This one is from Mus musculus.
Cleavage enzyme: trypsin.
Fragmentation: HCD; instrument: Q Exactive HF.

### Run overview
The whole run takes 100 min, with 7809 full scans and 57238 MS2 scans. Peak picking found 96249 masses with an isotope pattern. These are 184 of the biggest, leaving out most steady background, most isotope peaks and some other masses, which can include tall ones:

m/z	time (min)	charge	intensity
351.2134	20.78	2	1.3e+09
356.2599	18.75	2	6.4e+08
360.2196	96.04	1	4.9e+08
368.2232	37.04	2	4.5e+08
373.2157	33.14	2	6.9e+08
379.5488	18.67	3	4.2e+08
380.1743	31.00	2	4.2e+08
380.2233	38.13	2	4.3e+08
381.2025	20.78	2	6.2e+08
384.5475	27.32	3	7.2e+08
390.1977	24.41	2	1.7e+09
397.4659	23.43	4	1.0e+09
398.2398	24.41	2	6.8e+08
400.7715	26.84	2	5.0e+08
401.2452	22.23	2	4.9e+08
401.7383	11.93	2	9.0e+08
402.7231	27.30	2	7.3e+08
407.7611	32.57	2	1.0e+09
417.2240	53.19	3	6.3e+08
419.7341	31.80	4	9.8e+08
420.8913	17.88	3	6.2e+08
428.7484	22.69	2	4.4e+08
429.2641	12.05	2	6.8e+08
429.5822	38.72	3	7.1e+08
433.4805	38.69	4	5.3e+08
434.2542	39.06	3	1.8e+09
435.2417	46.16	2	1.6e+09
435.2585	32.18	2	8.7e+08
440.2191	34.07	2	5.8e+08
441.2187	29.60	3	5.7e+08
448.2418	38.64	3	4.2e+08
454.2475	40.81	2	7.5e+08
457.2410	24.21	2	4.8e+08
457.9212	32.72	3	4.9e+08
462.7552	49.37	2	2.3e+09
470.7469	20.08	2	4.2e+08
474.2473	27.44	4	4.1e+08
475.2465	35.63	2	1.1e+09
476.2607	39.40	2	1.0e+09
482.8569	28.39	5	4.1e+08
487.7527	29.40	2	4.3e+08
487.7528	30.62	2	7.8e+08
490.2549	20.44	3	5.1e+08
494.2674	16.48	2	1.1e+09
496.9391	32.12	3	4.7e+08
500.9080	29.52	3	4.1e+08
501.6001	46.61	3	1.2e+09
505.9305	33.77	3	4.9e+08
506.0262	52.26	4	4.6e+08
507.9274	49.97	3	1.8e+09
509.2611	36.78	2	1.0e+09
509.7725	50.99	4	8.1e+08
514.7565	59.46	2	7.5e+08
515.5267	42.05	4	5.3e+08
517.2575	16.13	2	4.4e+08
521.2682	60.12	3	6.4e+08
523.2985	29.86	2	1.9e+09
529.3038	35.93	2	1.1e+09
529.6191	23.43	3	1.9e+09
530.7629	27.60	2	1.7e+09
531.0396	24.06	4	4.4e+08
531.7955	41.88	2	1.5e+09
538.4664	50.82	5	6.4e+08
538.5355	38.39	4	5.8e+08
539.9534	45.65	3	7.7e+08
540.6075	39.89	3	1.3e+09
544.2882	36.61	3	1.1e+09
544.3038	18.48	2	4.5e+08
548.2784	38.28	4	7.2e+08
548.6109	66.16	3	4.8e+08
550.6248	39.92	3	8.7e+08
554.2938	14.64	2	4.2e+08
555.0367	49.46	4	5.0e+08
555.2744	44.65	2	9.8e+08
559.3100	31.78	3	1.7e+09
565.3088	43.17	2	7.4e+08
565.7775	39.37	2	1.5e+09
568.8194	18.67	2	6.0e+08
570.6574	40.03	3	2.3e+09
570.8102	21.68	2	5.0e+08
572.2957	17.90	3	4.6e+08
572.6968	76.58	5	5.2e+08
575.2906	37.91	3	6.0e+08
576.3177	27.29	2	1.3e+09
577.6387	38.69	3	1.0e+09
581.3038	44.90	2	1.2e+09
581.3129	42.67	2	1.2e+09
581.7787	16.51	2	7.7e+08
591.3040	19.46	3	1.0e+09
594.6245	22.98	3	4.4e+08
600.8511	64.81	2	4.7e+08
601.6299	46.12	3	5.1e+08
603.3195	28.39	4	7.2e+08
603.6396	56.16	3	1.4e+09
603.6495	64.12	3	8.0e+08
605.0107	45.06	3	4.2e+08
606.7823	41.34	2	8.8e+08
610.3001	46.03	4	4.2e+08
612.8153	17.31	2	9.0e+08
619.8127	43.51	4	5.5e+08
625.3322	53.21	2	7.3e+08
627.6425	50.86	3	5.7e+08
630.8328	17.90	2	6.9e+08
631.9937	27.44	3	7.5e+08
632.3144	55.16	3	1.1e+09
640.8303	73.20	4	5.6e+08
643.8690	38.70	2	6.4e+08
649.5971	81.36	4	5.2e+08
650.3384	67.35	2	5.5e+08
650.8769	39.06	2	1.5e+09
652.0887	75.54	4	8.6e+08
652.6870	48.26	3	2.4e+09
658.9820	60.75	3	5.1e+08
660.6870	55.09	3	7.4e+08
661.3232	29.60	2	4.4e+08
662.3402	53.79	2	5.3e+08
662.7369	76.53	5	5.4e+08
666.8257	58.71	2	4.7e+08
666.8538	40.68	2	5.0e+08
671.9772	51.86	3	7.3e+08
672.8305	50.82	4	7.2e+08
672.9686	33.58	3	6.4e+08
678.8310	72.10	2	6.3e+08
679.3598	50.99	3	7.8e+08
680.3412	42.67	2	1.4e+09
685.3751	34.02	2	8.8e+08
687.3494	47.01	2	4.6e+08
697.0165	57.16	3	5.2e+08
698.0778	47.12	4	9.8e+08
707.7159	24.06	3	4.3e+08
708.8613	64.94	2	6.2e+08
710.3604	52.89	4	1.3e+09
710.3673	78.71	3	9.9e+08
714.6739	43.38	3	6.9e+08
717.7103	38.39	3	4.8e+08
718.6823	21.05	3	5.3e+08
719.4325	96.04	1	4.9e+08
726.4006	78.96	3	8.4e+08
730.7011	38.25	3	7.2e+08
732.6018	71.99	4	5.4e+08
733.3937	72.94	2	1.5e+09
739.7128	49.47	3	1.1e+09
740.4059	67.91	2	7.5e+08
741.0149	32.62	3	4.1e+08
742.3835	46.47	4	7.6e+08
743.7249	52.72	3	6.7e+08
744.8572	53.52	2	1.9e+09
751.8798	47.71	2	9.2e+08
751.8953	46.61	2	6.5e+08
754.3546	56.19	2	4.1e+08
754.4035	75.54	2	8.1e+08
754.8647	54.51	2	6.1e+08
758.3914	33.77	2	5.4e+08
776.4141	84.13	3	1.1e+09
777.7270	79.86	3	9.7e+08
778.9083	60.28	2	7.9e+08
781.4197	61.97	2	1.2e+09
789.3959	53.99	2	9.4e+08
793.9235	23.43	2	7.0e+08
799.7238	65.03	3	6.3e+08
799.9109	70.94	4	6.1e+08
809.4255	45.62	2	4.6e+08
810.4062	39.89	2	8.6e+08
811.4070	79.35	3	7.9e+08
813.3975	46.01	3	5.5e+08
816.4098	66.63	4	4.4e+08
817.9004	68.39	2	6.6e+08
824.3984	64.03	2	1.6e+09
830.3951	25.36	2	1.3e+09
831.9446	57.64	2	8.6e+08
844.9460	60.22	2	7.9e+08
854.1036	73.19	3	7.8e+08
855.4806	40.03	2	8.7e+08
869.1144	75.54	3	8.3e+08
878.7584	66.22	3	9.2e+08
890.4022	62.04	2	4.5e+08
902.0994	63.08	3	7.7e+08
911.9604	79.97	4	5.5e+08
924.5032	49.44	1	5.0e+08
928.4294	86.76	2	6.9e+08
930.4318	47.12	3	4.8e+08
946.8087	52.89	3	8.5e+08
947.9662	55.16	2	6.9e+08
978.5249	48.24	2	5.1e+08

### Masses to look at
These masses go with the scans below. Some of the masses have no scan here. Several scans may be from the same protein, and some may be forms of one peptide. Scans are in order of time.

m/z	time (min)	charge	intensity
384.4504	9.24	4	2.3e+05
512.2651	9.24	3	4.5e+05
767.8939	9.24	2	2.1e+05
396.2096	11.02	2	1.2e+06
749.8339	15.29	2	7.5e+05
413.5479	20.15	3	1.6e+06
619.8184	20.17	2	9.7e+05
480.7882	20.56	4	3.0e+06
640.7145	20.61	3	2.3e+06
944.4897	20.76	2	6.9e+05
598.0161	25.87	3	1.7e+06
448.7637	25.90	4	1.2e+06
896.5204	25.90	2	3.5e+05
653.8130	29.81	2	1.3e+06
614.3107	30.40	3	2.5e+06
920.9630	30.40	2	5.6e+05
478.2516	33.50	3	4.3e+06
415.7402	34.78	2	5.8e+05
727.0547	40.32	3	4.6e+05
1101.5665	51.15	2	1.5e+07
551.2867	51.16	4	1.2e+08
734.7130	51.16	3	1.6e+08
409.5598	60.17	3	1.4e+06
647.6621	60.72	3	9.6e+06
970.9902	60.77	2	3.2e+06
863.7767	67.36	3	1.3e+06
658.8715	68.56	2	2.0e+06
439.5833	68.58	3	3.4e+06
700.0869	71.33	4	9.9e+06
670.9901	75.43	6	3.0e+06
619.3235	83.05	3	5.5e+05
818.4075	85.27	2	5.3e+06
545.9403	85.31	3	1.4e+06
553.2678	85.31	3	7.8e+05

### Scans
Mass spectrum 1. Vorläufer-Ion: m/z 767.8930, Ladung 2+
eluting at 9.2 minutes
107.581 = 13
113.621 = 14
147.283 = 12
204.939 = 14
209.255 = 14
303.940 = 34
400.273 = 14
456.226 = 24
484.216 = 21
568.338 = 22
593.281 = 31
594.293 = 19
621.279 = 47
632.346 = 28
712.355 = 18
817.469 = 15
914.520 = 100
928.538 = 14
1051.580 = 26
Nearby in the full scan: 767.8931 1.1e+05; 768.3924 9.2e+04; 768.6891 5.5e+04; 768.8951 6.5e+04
Potential peptides:
1. TSASHHPGKPLSGMK, good
Protein: Ubiquinone biosynthesis O-methyltransferase, mitochondrial (Coq3, Q8BMS4)
Assigned peaks:
632.346 y6
817.469 y8
914.520 y9
1051.580 y10
484.216 b5
621.279 b6
456.226 a5
593.281 a6

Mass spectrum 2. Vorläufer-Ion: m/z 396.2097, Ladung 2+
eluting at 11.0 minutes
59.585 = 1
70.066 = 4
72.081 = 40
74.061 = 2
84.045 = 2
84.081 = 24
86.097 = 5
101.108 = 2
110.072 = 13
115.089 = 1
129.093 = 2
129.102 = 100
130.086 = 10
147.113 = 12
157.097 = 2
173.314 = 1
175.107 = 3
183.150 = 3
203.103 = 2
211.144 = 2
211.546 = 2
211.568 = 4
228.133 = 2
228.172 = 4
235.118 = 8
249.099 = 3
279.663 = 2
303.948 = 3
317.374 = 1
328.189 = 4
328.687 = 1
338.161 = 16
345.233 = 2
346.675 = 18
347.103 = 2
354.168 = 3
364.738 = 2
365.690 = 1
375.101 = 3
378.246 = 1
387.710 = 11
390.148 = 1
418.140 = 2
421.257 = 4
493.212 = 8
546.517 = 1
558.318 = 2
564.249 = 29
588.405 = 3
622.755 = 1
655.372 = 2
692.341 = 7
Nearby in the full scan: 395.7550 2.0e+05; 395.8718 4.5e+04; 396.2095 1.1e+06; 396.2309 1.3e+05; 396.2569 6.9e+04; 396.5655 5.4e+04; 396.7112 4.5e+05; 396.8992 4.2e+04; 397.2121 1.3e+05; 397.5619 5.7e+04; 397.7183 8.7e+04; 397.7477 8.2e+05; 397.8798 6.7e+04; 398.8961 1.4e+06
Potential peptides: no confident match

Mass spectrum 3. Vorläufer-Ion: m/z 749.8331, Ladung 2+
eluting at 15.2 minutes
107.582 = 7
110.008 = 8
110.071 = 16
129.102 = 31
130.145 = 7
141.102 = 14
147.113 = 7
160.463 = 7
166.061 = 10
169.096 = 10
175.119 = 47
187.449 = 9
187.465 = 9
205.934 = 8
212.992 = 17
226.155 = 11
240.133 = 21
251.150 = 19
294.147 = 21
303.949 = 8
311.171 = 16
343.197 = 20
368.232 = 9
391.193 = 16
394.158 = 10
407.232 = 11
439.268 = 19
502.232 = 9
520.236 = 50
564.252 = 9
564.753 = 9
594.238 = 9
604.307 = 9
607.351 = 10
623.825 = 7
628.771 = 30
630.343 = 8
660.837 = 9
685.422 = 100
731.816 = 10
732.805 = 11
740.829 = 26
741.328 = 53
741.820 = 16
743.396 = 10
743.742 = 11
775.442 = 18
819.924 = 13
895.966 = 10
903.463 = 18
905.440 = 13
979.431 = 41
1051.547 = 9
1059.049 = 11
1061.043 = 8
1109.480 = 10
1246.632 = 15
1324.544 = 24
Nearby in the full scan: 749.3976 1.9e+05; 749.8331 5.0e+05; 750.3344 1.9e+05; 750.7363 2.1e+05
Potential peptides:
1. LEEAEKAADESER and a sodium ion in place of a proton (+21.982 Da), position not fixed by the fragments, speculative
Protein: Tropomyosin beta chain (Tpm2, P58774) (or a close relative), if the peptide is right
Assigned peaks:
175.119 y1
391.193 y3
520.236 y4
905.440 y8
394.158 b3
594.238 b5
979.431 b9
1324.544 b12
740.829 parent-18^2
741.328 parent-17^2

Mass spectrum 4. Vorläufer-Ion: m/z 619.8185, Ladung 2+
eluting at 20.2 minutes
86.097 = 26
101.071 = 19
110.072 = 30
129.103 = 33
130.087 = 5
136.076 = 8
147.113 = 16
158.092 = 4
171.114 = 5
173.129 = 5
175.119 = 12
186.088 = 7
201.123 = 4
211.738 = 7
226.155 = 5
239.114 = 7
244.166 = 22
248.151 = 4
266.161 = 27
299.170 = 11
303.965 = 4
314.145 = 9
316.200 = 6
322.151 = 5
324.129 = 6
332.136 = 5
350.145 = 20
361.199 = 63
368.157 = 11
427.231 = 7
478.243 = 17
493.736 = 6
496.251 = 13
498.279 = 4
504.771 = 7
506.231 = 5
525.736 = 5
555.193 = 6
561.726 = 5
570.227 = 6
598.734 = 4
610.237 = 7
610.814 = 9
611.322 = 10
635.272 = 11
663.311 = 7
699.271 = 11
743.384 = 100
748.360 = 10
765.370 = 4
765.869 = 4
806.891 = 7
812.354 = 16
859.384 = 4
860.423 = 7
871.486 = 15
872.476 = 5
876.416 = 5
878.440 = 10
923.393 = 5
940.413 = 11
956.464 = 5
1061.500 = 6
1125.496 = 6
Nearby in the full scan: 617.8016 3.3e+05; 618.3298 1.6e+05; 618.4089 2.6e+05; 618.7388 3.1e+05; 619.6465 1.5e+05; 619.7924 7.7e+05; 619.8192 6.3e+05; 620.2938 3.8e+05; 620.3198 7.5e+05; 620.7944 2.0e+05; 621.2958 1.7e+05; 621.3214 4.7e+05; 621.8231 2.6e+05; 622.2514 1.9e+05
Potential peptides:
1. ETHKPLGDWR, firm
Protein: Delta-1-pyrroline-5-carboxylate dehydrogenase, mitochondrial (Aldh4a1, Q8CHT0)
Assigned peaks:
175.119 y1
361.199 y2
743.384 y6
871.486 y7
504.771 y8^2
368.157 b3
496.251 b4
878.440 b8
158.092 y1-17
350.145 b3-18
478.243 b4-18
860.423 b8-18
610.814 parent-18^2
226.155 internal-KP
239.114 internal-TH
266.161 internal-HK
86.097 imm. L/I
110.072 imm. H
611.322 parent-18^2+i
Apparently also in the isolation window: IGQQIEM[Oxidation]EM[Oxidation]K (2+, m/z 619.79): y1 147.113, b2 171.114, b3 299.170, b4 427.231, y4 570.227, y5 699.271, y6 812.354, y7 940.413, y9 1125.496

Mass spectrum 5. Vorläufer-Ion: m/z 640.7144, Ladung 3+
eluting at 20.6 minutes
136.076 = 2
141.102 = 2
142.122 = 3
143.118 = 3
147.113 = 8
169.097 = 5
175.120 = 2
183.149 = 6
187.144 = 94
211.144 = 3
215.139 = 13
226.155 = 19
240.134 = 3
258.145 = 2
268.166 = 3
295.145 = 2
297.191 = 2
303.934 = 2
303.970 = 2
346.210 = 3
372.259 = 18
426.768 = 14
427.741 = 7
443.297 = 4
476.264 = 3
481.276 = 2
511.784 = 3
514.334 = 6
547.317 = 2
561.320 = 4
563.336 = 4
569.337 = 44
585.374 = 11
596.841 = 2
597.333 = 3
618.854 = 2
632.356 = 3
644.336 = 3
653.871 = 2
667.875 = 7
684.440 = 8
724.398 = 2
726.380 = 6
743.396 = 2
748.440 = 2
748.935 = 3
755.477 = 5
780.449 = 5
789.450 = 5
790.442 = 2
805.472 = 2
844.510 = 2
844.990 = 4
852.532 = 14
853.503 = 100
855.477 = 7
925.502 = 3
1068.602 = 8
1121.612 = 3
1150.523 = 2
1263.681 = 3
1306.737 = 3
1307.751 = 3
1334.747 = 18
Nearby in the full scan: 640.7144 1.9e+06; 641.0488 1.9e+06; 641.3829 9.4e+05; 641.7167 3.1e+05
Potential peptides:
1. TIPITREEKPAVAAAPKK, firm
Protein: Alpha-crystallin B chain (Cryab, P23927)
Assigned peaks:
147.113 y1
372.259 y3
443.297 y4
514.334 y5
585.374 y6
684.440 y7
755.477 y8
852.532 y9
426.768 y9^2
748.440 y14^2
853.503 y16^2
569.337 y16^3
215.139 b2
1068.602 b9
618.854 b11^2
844.990 y16-17^2
187.144 a2
141.102 internal-PA-28
169.097 internal-PA
183.149 internal-IP-28
211.144 internal-IP
226.155 internal-KP
240.134 internal-AAP
258.145 internal-EK
268.166 internal-PAV
297.191 internal-KPA
481.276 internal-PAVAAA
597.333 internal-PITRE
726.380 internal-PITREE

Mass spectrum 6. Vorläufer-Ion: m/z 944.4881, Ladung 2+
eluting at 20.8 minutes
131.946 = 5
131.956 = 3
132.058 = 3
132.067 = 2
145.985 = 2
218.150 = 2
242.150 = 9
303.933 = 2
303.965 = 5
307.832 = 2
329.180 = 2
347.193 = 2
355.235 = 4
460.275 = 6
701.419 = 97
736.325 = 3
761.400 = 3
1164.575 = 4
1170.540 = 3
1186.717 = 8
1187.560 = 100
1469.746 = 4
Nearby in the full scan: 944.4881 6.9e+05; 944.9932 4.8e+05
Potential peptides: unknown

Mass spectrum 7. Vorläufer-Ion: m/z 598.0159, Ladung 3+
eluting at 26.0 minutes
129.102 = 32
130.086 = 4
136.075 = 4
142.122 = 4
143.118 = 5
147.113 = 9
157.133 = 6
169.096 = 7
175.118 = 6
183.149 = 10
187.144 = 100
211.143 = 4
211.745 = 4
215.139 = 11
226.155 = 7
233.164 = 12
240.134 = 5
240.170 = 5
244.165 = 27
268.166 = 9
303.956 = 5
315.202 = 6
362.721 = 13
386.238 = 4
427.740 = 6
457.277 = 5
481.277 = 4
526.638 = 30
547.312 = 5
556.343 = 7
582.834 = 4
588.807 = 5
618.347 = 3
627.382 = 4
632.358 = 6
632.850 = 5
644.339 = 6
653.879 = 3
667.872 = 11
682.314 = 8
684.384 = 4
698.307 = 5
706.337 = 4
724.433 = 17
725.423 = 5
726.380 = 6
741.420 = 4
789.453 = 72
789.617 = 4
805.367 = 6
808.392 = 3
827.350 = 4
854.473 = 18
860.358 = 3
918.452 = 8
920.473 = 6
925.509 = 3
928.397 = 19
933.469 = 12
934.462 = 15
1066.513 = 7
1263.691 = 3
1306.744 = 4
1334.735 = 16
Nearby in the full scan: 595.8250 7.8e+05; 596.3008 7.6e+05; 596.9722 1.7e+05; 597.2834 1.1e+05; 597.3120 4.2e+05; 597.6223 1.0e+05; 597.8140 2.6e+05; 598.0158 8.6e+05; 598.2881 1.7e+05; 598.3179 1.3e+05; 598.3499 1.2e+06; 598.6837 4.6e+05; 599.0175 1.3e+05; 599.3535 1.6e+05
Against scan 5, this peptide measures about 128.10 Da lighter. Recurring here: scan 5's b2 and y1. Moved by the same mass: that scan's y3 to 244.165 (y2 here), y4 to 315.202 (y3 here), y5 to 386.238 (y4 here), y6 to 457.277 (y5 here), y7 to 556.343 (y6 here).
Potential peptides:
1. TIPITREEKPAVAAAPK, firm
Protein: Alpha-crystallin B chain (Cryab, P23927)
Assigned peaks:
147.113 y1
244.165 y2
315.202 y3
386.238 y4
457.277 y5
556.343 y6
627.382 y7
724.433 y8
362.721 y8^2
684.384 y13^2
789.453 y15^2
526.638 y15^3
215.139 b2
129.102 y1-18
130.086 y1-17
226.155 y2-18
187.144 a2
169.096 internal-PA
183.149 internal-IP-28
211.143 internal-IP
240.134 internal-AAP
268.166 internal-PAV
481.277 internal-PAVAAA
726.380 internal-PITREE

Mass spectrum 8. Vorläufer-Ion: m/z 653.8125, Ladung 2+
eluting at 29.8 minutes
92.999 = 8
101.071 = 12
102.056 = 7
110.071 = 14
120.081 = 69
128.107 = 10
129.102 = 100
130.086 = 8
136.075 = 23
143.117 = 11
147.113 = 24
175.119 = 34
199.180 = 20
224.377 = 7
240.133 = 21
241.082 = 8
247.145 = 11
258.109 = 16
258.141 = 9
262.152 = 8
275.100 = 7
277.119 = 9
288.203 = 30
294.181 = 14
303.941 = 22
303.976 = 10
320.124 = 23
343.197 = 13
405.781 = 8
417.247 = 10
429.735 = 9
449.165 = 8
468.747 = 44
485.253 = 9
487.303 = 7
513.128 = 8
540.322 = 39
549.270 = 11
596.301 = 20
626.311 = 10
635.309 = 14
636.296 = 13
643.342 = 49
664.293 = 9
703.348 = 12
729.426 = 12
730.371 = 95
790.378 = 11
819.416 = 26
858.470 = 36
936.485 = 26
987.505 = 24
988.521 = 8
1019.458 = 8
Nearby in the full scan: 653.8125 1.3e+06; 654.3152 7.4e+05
Potential peptides:
1. DGFEKSPEELR, good
Protein: Thiosulfate sulfurtransferase (Tst, P52196)
Assigned peaks:
175.119 y1
288.203 y2
417.247 y3
643.342 y5
730.371 y6
858.470 y7
429.735 y7^2
987.505 y8
596.301 y10^2
320.124 b3
449.165 b4
664.293 b6
626.311 y5-17
485.253 y8-18^2
636.296 a6
277.119 internal-FE
102.056 imm. E
120.081 imm. F

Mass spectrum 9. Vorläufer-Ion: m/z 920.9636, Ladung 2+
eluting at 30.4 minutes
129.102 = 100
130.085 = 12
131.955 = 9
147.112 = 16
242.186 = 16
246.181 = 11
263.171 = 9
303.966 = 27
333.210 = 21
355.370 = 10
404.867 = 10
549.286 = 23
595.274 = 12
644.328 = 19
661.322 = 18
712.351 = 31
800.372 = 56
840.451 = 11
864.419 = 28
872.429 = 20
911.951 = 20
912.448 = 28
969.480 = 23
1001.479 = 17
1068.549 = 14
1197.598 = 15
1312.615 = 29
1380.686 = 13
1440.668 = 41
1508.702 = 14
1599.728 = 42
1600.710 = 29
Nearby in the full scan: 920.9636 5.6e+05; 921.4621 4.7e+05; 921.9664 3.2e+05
Potential peptides:
1. LKGTEDEVEKYSESVK, firm
Protein: Tropomyosin beta chain (Tpm2, P58774)
Assigned peaks:
147.112 y1
246.181 y2
333.210 y3
549.286 y5
712.351 y6
840.451 y7
969.480 y8
1068.549 y9
1197.598 y10
1312.615 y11
1599.728 y14
800.372 y14^2
864.419 y15^2
242.186 b2
644.328 b6
872.429 b8
1001.479 b9
1508.702 b13
129.102 y1-18
130.085 y1-17
911.951 parent-18^2
912.448 parent-17^2

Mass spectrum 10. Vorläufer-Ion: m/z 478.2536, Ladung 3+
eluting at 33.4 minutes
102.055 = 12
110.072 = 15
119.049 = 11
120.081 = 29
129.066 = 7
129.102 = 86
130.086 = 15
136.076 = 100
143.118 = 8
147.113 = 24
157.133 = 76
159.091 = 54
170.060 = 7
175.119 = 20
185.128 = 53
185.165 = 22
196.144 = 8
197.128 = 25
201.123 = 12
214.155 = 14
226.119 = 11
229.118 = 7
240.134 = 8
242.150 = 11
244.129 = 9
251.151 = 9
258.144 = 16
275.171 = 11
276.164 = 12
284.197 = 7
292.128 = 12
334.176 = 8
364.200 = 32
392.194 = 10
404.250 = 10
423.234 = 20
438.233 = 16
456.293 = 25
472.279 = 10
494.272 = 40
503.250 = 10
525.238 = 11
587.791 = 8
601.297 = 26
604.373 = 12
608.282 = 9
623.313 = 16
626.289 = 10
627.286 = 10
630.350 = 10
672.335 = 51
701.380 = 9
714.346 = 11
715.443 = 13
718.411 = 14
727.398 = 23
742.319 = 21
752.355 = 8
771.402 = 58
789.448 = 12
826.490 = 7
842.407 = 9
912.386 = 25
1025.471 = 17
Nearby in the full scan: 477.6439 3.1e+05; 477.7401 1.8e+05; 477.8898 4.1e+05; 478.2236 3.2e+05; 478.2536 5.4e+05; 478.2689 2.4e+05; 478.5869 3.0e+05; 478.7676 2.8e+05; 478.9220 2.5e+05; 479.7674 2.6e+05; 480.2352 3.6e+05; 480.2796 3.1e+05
Potential peptides:
1. QLWDTANTVKEK, firm
Protein: Glycogen [starch] synthase, muscle (Gys1, Q9Z1E4)
Assigned peaks:
147.113 y1
404.250 y3
604.373 y5
718.411 y6
789.448 y7
242.150 b2
129.102 y1-18
130.086 y1-17
258.144 y2-18
701.380 y6-17
587.791 y10-17^2
626.289 b5-18
627.286 b5-17
214.155 a2
102.055 imm. E
159.091 imm. W
Apparently also in the isolation window: ALVAYYQK (2+, m/z 478.27): b2 185.128, y2 275.171, b3 284.197, y3 438.233, y4 601.297, y5 672.335, y6 771.402

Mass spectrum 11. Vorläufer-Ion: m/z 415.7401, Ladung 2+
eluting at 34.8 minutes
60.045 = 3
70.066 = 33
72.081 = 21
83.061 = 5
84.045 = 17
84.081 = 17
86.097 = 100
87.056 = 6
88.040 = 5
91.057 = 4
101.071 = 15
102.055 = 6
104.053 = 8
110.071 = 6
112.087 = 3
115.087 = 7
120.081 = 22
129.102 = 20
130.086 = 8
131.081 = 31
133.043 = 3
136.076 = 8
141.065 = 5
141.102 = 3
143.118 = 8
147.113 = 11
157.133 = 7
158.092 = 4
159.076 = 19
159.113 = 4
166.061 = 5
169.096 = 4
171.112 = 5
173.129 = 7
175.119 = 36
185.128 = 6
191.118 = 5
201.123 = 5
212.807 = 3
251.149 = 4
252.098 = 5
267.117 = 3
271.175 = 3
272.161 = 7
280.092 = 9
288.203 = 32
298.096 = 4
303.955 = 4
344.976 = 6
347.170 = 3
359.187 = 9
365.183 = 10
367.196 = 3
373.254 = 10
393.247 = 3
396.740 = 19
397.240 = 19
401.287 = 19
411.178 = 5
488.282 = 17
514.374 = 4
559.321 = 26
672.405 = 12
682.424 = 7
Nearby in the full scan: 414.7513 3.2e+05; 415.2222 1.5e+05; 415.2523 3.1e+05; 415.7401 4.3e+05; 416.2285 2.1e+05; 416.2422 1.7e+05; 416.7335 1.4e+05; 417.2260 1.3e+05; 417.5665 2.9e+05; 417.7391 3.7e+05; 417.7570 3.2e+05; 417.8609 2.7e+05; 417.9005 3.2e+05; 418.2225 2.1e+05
Potential peptides:
1. SALADVVR, firm
Protein: Echinoderm microtubule-associated protein-like 1 (Eml1, Q05BC3)
Assigned peaks:
175.119 y1
373.254 y3
488.282 y4
559.321 y5
672.405 y6
159.076 b2
272.161 b3
158.092 y1-17
141.065 b2-18
60.045 a1
131.081 a2
72.081 imm. V
86.097 imm. L/I
88.040 imm. D
112.087 imm. R-17

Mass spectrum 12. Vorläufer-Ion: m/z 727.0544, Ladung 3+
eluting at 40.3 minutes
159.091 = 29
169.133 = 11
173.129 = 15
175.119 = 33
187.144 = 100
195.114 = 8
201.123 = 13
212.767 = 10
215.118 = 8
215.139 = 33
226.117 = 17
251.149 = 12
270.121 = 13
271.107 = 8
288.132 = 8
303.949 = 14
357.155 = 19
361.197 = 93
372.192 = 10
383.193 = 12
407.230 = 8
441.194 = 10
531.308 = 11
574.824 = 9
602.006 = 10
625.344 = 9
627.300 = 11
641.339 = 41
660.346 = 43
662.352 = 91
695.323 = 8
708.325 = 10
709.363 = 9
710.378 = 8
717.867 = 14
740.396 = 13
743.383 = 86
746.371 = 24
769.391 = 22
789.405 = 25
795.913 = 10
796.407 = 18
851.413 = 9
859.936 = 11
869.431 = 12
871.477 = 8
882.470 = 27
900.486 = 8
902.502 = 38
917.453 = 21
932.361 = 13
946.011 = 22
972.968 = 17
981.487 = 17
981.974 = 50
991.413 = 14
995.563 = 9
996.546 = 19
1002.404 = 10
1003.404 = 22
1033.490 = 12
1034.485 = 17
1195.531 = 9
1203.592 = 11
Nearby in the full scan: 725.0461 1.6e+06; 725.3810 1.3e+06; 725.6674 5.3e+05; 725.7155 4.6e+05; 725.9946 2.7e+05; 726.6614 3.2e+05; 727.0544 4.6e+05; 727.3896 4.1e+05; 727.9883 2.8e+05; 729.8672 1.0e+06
Potential peptides:
1. WTSPQVIKETHKPLGDWR isolated at M+1, good
Protein: Delta-1-pyrroline-5-carboxylate dehydrogenase, mitochondrial (Aldh4a1, Q8CHT0)
Assigned peaks:
175.119 y1
361.197 y2
743.383 y6
372.192 y6^2
871.477 y7
740.396 y12^2
902.502 y15^2
946.011 y16^2
996.546 y17^2
288.132 b2
270.121 b2-18
357.155 b3-18
900.486 b16-18^2
383.193 internal-PLGD
159.091 imm. W

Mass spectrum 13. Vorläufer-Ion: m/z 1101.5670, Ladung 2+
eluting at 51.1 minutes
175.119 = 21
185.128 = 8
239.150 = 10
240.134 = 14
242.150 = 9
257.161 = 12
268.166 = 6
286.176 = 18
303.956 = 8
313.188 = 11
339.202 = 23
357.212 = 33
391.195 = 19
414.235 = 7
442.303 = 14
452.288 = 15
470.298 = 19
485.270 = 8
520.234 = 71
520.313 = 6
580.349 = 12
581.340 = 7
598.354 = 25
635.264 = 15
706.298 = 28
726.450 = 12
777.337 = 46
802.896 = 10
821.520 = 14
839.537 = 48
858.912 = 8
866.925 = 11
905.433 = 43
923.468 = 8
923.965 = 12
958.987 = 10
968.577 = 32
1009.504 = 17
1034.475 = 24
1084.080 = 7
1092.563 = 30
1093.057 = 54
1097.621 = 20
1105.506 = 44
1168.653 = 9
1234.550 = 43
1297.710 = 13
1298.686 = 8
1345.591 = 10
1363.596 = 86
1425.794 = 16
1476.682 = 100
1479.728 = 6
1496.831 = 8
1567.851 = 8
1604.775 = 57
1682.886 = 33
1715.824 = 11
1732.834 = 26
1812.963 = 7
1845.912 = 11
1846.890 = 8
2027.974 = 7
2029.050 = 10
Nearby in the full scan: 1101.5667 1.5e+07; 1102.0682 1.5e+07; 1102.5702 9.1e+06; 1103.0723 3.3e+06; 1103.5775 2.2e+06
Potential peptides:
1. LATALQKLEEAEKAADESER, firm
Protein: Tropomyosin beta chain (Tpm2, P58774) (or a close relative)
Assigned peaks:
175.119 y1
391.195 y3
520.234 y4
635.264 y5
706.298 y6
777.337 y7
905.433 y8
1034.475 y9
1105.506 y10
1234.550 y11
1363.596 y12
1476.682 y13
1604.775 y14
802.896 y14^2
1732.834 y15
866.925 y15^2
1845.912 y16
923.468 y16^2
958.987 y17^2
1009.504 y18^2
185.128 b2
286.176 b3
357.212 b4
470.298 b5
598.354 b6
726.450 b7
839.537 b8
968.577 b9
1097.621 b10
1168.653 b11
1297.710 b12
1425.794 b13
1496.831 b14
1567.851 b15
1682.886 b16
1345.591 y12-18
1715.824 y15-17
268.166 b3-18
339.202 b4-18
452.288 b5-18
580.349 b6-18
821.520 b8-18
442.303 a5
1092.563 parent-18^2
1093.057 parent-17^2
242.150 internal-LQ
257.161 internal-QK
313.188 internal-ALQ
414.235 internal-TALQ
923.965 y16^2+i

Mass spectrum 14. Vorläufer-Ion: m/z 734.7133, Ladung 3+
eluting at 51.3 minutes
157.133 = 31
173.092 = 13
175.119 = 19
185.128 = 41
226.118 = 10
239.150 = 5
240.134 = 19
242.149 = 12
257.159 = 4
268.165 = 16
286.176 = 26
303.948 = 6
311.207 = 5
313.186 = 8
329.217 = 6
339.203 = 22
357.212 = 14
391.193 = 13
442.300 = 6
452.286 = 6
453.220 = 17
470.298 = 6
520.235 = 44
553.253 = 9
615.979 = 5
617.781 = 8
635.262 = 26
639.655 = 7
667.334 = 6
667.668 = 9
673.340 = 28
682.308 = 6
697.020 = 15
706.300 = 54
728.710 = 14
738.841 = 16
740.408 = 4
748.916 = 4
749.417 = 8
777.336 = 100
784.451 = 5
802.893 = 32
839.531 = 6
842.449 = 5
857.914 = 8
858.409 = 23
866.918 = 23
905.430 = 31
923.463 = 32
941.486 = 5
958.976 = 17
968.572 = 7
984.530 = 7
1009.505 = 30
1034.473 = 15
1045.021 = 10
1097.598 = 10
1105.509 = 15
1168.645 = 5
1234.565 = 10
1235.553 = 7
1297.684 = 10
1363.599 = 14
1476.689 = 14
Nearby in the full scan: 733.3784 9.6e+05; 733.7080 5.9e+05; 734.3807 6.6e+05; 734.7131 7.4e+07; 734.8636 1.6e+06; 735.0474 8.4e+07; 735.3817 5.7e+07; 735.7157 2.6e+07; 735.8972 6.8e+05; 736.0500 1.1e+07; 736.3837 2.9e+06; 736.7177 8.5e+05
The same neutral mass as scan 13, at another charge and at about the same time. Shared peaks include scan 13's y11, y12, y13, y14^2, y15^2, y16^2, y17^2 and y18^2.
Potential peptides:
1. LATALQKLEEAEKAADESER, firm
Protein: Tropomyosin beta chain (Tpm2, P58774) (or a close relative)
Assigned peaks:
175.119 y1
391.193 y3
520.235 y4
635.262 y5
706.300 y6
777.336 y7
905.430 y8
453.220 y8^2
1034.473 y9
1105.509 y10
553.253 y10^2
1234.565 y11
617.781 y11^2
1363.599 y12
682.308 y12^2
1476.689 y13
738.841 y13^2
802.893 y14^2
866.918 y15^2
923.463 y16^2
958.976 y17^2
639.655 y17^3
1009.505 y18^2
673.340 y18^3
1045.021 y19^2
697.020 y19^3
185.128 b2
286.176 b3
357.212 b4
470.298 b5
839.531 b8
968.572 b9
1168.645 b11
1297.684 b12
748.916 b14^2
857.914 y15-18^2
858.409 y15-17^2
268.165 b3-18
339.203 b4-18
452.286 b5-18
740.408 b14-17^2
941.486 b18-17^2
157.133 a2
329.217 a4
442.300 a5
728.710 parent-18^3
173.092 internal-AT
242.149 internal-LQ
257.159 internal-QK
313.186 internal-ALQ
749.417 b14^2+i

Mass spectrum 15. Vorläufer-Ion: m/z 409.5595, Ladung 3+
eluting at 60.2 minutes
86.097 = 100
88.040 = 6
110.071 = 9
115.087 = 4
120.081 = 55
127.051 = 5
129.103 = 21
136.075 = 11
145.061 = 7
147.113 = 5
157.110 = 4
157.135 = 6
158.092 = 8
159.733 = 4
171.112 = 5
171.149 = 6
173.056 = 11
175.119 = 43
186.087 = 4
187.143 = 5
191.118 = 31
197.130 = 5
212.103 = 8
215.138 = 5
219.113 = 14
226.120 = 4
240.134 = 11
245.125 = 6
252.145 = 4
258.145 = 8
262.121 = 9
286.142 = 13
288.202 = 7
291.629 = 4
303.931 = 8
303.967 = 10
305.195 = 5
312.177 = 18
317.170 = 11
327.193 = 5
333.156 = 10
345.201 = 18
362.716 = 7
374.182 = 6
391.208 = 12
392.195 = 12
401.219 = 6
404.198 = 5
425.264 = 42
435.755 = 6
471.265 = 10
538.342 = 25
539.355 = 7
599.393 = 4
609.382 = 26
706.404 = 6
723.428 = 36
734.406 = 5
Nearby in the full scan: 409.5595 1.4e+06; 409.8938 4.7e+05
Potential peptides:
1. DGLAFNALIHR, firm
Protein: Alpha-actinin-4 (Actn4, P57780)
Assigned peaks:
175.119 y1
312.177 y2
425.264 y3
538.342 y4
609.382 y5
305.195 y5^2
723.428 y6
435.755 y7^2
471.265 y8^2
173.056 b2
286.142 b3
158.092 y1-17
706.404 y6-17
88.040 a1
145.061 a2
258.145 a3
171.112 internal-GL
186.087 internal-NA
191.118 internal-AF-28
219.113 internal-AF
262.121 internal-FN
333.156 internal-AFN
86.097 imm. L/I
110.071 imm. H
120.081 imm. F

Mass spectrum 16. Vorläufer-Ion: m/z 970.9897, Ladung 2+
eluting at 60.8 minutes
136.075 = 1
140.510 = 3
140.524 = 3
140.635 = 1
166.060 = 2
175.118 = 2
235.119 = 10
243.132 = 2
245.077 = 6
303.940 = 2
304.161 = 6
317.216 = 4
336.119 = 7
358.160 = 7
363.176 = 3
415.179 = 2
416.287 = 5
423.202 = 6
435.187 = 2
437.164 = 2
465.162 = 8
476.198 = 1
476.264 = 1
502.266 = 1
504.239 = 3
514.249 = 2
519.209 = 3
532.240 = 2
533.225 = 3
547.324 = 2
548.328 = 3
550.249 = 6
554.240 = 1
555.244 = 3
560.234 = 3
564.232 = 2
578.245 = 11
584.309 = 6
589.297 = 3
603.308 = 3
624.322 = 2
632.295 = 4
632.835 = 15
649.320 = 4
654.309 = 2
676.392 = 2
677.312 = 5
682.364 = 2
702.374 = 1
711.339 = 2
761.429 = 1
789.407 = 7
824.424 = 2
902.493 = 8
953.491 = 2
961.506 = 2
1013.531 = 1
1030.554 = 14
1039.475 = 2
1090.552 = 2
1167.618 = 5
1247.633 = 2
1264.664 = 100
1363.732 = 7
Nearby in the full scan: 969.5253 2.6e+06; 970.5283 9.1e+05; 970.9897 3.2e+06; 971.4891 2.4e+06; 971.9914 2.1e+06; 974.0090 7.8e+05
Potential peptides:
1. GYDELVPHQISVVAEER, firm
Protein: Glycogen debranching enzyme (Agl, F8VPN4)
Assigned peaks:
175.118 y1
304.161 y2
504.239 y4
603.308 y5
702.374 y6
789.407 y7
902.493 y8
1030.554 y9
1167.618 y10
584.309 y10^2
1264.664 y11
632.835 y11^2
1363.732 y12
682.364 y12^2
336.119 b3
465.162 b4
578.245 b5
677.312 b6
1039.475 b9
1013.531 y9-17
1247.633 y11-17
624.322 y11-17^2
560.234 b5-18
437.164 a4
550.249 a5
649.320 a6
235.119 internal-PH
243.132 internal-EL
245.077 internal-DE
358.160 internal-DEL
363.176 internal-PHQ
476.264 internal-PHQI
136.075 imm. Y

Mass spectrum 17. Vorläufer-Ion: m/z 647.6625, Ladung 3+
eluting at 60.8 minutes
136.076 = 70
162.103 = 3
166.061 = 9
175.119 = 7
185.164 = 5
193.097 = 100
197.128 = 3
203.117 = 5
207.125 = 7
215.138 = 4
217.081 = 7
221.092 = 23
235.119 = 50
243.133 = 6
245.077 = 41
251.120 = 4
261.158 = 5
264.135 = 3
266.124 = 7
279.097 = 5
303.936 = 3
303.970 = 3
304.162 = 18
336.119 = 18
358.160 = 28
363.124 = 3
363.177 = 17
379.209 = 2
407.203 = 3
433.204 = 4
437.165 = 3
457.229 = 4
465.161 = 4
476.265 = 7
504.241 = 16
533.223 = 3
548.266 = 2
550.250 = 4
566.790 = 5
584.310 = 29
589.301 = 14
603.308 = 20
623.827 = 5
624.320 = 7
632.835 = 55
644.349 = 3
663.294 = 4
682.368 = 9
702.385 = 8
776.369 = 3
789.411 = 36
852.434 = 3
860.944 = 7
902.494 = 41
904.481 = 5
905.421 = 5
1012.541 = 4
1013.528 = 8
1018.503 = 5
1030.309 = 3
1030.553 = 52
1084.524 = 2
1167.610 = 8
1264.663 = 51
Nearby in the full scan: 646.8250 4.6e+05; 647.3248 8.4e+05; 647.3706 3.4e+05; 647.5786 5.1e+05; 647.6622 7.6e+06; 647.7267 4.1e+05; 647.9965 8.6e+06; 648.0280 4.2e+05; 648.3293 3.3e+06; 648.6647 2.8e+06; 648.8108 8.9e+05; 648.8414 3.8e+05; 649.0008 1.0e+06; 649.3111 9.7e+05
Same neutral mass as scan 16, at another charge and at about the same time. Recurring here: that scan's y7, y8, y9, y10, y10^2, y11, y11^2 and y12^2.
Potential peptides:
1. GYDELVPHQISVVAEER, firm
Protein: Glycogen debranching enzyme (Agl, F8VPN4)
Assigned peaks:
175.119 y1
304.162 y2
433.204 y3
504.241 y4
603.308 y5
789.411 y7
902.494 y8
1030.553 y9
1167.610 y10
584.310 y10^2
1264.663 y11
632.835 y11^2
682.368 y12^2
860.944 y15^2
221.092 b2
336.119 b3
465.161 b4
1012.541 y9-18
1013.528 y9-17
623.827 y11-18^2
624.320 y11-17^2
852.434 y15-17^2
193.097 a2
437.165 a4
197.128 internal-VP
207.125 internal-PH-28
215.138 internal-EL-28
217.081 internal-DE-28
235.119 internal-PH
243.133 internal-EL
245.077 internal-DE
266.124 internal-HQ
279.097 internal-YD
358.160 internal-DEL
363.177 internal-PHQ
379.209 internal-HQI
457.229 internal-DELV
136.076 imm. Y

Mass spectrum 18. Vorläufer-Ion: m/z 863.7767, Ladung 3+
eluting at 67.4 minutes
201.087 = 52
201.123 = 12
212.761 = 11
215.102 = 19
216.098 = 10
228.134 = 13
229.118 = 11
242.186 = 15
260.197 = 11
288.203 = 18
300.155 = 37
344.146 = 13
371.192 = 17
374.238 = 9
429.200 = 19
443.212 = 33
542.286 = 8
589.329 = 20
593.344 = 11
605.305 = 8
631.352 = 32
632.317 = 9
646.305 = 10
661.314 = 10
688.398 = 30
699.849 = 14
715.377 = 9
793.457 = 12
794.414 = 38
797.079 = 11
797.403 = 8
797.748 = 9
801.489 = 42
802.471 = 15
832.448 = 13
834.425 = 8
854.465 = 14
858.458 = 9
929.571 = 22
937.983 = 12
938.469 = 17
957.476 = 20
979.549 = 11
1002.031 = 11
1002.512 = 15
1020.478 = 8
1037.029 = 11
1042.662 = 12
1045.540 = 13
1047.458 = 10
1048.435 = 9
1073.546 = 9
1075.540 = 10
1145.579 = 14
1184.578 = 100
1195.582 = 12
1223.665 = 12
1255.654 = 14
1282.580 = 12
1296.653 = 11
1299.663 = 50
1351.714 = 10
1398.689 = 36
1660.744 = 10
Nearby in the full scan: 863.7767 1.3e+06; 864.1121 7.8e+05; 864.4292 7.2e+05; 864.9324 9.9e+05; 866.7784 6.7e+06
Potential peptides:
1. AEVAESKC[Carbamidomethyl]GDLEEELKIVTNNLK, firm
Protein: Tropomyosin beta chain (Tpm2, P58774)
Assigned peaks:
260.197 y2
374.238 y3
589.329 y5
688.398 y6
801.489 y7
929.571 y8
1042.662 y9
937.983 y16^2
1002.031 y17^2
1045.540 y18^2
1145.579 y20^2
797.079 y21^3
201.087 b2
300.155 b3
371.192 b4
1047.458 b10
1660.744 b15
242.186 y2-18
1037.029 y18-17^2
429.200 b8-18^2

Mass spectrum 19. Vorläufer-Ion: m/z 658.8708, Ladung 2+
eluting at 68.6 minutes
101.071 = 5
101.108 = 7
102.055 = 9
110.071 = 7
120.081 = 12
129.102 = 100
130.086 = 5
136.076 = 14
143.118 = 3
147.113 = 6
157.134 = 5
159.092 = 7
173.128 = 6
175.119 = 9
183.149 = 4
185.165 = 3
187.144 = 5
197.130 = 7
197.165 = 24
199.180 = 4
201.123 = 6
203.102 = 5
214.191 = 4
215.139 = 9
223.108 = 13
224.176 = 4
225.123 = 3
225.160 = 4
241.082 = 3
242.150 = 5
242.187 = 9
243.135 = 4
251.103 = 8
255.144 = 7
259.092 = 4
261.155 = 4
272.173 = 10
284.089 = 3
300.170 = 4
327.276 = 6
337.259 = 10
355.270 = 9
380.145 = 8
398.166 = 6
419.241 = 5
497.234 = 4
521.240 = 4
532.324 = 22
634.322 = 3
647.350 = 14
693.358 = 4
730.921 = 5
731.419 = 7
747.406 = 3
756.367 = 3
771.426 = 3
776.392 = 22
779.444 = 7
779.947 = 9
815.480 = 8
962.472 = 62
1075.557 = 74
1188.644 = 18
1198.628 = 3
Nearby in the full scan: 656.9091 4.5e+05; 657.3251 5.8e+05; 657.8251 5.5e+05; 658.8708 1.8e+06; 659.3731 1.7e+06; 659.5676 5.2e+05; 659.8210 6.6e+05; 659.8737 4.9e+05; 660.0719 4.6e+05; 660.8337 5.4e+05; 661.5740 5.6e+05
Potential peptides:
1. KIIWEDIFPR, firm
Protein: Glycogen debranching enzyme (Agl, F8VPN4)
Assigned peaks:
175.119 y1
272.173 y2
419.241 y3
532.324 y4
647.350 y5
776.392 y6
962.472 y7
1075.557 y8
1188.644 y9
242.187 b2
355.270 b3
255.144 y2-17
224.176 b2-18
225.160 b2-17
337.259 b3-18
101.108 a1
214.191 a2
327.276 a3
300.170 internal-IW
102.055 imm. E
120.081 imm. F
159.092 imm. W

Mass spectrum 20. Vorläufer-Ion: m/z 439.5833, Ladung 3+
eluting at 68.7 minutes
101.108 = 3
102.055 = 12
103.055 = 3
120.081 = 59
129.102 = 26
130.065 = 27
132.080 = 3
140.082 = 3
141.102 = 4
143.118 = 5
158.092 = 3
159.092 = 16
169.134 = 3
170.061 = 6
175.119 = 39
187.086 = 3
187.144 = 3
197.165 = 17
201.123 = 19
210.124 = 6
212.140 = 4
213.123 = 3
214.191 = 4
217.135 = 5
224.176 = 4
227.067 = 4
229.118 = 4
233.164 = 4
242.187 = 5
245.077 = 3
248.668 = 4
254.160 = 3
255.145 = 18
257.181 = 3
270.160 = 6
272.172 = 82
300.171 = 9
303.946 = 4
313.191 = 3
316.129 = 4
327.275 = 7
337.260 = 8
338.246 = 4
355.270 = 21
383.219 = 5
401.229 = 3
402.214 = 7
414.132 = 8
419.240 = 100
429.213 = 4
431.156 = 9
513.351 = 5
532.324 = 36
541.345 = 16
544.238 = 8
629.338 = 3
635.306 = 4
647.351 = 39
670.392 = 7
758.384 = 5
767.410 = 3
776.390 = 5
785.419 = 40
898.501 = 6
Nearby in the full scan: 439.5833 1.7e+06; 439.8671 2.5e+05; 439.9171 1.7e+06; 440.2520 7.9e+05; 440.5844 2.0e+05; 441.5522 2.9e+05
The same neutral mass as scan 19, at another charge and at about the same time. Recurring here: scan 19's b2, b3, y1, y2, y3, y4, y5 and y6.
Potential peptides:
1. KIIWEDIFPR, firm
Protein: Glycogen debranching enzyme (Agl, F8VPN4)
Assigned peaks:
175.119 y1
272.172 y2
419.240 y3
210.124 y3^2
532.324 y4
647.351 y5
776.390 y6
242.187 b2
355.270 b3
541.345 b4
670.392 b5
785.419 b6
898.501 b7
158.092 y1-17
254.160 y2-18
255.145 y2-17
401.229 y3-18
402.214 y3-17
629.338 y5-18
758.384 y6-18
224.176 b2-18
337.260 b3-18
338.246 b3-17
169.134 b3-18^2
767.410 b6-18
101.108 a1
214.191 a2
327.275 a3
513.351 a4
201.123 internal-DI-28
227.067 internal-ED-18
229.118 internal-DI
245.077 internal-ED
300.171 internal-IW
316.129 internal-WE
429.213 internal-IWE
431.156 internal-WED
544.238 internal-IWED
102.055 imm. E
120.081 imm. F
159.092 imm. W

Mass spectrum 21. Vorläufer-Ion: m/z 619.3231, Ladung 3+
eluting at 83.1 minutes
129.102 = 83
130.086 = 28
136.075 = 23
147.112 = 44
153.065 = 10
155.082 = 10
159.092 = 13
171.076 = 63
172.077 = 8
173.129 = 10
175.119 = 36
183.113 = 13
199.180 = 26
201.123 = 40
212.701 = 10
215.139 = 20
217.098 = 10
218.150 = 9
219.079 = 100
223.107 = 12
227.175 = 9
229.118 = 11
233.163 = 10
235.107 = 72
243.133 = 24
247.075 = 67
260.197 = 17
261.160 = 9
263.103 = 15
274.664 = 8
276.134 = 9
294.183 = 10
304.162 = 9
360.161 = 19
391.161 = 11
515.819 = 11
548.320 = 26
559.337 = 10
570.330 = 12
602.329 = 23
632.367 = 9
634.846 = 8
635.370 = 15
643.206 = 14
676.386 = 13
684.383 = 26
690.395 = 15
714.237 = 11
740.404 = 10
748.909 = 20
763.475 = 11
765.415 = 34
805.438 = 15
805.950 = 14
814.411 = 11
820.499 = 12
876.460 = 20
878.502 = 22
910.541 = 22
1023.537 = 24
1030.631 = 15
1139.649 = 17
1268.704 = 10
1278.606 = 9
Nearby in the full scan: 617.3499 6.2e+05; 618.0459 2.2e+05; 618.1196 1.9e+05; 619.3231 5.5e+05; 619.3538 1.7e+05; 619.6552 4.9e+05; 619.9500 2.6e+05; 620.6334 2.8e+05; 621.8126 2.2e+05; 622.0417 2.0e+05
Potential peptides:
1. DMIEVETQFKDFLLK, firm
Protein: Endoplasmic reticulum aminopeptidase 1 (Erap1, Q9EQH2)
Assigned peaks:
147.112 y1
260.197 y2
635.370 y5
763.475 y6
910.541 y7
1139.649 y9
570.330 y9^2
1268.704 y10
634.846 y10^2
684.383 y11^2
748.909 y12^2
805.438 y13^2
247.075 b2
360.161 b3
129.102 y1-18
130.086 y1-17
740.404 y12-17^2
219.079 a2

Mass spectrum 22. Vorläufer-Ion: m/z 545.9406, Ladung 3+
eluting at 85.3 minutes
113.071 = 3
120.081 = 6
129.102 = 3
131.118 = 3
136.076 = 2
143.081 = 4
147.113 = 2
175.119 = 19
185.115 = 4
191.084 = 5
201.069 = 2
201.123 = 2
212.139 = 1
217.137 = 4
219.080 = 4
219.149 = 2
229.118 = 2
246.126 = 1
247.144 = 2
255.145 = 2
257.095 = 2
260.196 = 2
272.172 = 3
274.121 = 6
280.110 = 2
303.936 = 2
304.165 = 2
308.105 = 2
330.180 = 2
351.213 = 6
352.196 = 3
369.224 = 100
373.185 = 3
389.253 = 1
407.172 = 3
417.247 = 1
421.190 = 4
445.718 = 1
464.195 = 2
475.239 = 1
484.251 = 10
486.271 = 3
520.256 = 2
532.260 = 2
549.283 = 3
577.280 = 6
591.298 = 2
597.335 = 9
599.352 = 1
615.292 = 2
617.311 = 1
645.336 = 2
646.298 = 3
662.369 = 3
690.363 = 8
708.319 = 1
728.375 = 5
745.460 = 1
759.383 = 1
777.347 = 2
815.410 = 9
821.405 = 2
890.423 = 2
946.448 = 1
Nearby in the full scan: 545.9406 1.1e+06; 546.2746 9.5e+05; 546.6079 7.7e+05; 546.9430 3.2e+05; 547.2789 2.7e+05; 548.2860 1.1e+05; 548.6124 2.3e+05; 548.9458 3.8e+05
Potential peptides:
1. LC[Carbamidomethyl]FVGLMSMIDPPR, firm
Protein: Sodium/potassium-transporting ATPase subunit alpha-2 (Atp1a2, Q6PIE5) (or a close relative)
Assigned peaks:
175.119 y1
272.172 y2
369.224 y3
185.115 y3^2
484.251 y4
597.335 y5
728.375 y6
815.410 y7
946.448 y8
274.121 b2
421.190 b3
520.256 b4
577.280 b5
690.363 b6
821.405 b7
255.145 y2-17
351.213 y3-18
352.196 y3-17
890.423 b8-18
246.126 a2
549.283 a5
662.369 a6
191.084 internal-MS-28
201.069 internal-MS-18
201.123 internal-ID-28
219.080 internal-MS
219.149 internal-FV-28
229.118 internal-ID
247.144 internal-FV
280.110 internal-C[Carbamidomethyl]F-28
304.165 internal-FVG
308.105 internal-C[Carbamidomethyl]F
407.172 internal-C[Carbamidomethyl]FV
417.247 internal-FVGL
464.195 internal-C[Carbamidomethyl]FVG
120.081 imm. F

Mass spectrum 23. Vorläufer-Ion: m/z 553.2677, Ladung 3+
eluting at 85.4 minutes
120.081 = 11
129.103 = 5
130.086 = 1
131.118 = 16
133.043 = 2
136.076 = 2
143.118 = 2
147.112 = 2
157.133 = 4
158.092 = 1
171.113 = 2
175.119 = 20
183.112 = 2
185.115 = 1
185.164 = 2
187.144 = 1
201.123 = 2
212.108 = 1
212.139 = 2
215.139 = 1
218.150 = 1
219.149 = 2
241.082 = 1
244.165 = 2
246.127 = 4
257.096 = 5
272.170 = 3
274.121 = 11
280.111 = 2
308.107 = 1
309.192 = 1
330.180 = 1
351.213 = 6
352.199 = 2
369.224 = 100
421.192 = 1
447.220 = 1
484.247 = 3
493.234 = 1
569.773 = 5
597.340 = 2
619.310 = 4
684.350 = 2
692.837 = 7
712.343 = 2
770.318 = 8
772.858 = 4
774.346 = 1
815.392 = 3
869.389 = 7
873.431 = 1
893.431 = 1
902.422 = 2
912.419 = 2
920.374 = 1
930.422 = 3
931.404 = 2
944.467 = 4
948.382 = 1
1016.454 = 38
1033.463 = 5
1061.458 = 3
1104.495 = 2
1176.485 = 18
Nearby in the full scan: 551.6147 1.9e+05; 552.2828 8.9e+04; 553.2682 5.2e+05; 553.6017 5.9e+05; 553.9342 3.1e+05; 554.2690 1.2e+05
Potential peptides: no confident match

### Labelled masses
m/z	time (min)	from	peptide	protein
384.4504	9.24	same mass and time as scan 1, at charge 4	TSASHHPGKPLSGMK	Coq3
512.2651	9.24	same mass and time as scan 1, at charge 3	TSASHHPGKPLSGMK	Coq3
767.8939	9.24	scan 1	TSASHHPGKPLSGMK	Coq3
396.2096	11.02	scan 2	unknown	-
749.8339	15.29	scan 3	LEEAEKAADESER and a sodium ion in place of a proton (+21.982 Da), position not fixed by the fragments (only a guess)	Tpm2 (or a close relative), if the peptide is right
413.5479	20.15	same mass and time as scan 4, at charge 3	ETHKPLGDWR	Aldh4a1
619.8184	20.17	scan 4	ETHKPLGDWR	Aldh4a1
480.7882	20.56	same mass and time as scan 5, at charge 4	TIPITREEKPAVAAAPKK	Cryab
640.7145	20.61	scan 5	TIPITREEKPAVAAAPKK	Cryab
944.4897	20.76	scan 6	unknown	-
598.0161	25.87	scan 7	TIPITREEKPAVAAAPK	Cryab
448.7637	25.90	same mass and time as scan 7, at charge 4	TIPITREEKPAVAAAPK	Cryab
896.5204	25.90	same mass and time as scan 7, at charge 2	TIPITREEKPAVAAAPK	Cryab
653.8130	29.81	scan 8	DGFEKSPEELR	Tst
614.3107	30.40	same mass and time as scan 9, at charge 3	LKGTEDEVEKYSESVK	Tpm2
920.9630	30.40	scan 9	LKGTEDEVEKYSESVK	Tpm2
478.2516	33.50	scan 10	QLWDTANTVKEK	Gys1
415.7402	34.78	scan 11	SALADVVR	Eml1
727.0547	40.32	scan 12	WTSPQVIKETHKPLGDWR isolated at M+1	Aldh4a1
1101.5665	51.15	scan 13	LATALQKLEEAEKAADESER	Tpm2 (or a close relative)
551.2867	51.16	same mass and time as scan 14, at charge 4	LATALQKLEEAEKAADESER	Tpm2 (or a close relative)
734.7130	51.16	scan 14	LATALQKLEEAEKAADESER	Tpm2 (or a close relative)
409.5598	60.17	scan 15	DGLAFNALIHR	Actn4
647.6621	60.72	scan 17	GYDELVPHQISVVAEER	Agl
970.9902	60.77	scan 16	GYDELVPHQISVVAEER	Agl
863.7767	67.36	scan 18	AEVAESKC[Carbamidomethyl]GDLEEELKIVTNNLK	Tpm2
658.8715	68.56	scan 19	KIIWEDIFPR	Agl
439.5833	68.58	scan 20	KIIWEDIFPR	Agl
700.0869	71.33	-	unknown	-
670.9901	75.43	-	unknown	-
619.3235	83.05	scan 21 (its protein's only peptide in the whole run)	DMIEVETQFKDFLLK	Erap1 (rests on one peptide)
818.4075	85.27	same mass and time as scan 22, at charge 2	LC[Carbamidomethyl]FVGLMSMIDPPR	Atp1a2 (or a close relative)
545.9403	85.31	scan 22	LC[Carbamidomethyl]FVGLMSMIDPPR	Atp1a2 (or a close relative)
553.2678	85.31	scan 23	unknown	-

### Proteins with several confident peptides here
- Scans 4 and 12: 2 peptides of Delta-1-pyrroline-5-carboxylate dehydrogenase, mitochondrial (Aldh4a1, Q8CHT0). These scans cover residues 540-557 of its 562 residues.
- Scans 5 and 7: 2 peptides of Alpha-crystallin B chain (Cryab, P23927). These scans cover residues 158-175 of its 175 residues.
- Scans 9, 13, 14 and 18: 3 peptides of Tropomyosin beta chain (Tpm2, P58774). These scans cover residues 50-65, 106-125 and 183-205 of its 284 residues. 1 of the peptides could also come from a close relative. Scan 3 may belong here too.
- Scans 16, 17, 19 and 20: 2 peptides of Glycogen debranching enzyme (Agl, F8VPN4). These scans cover residues 286-295 and 659-675 of its 1532 residues.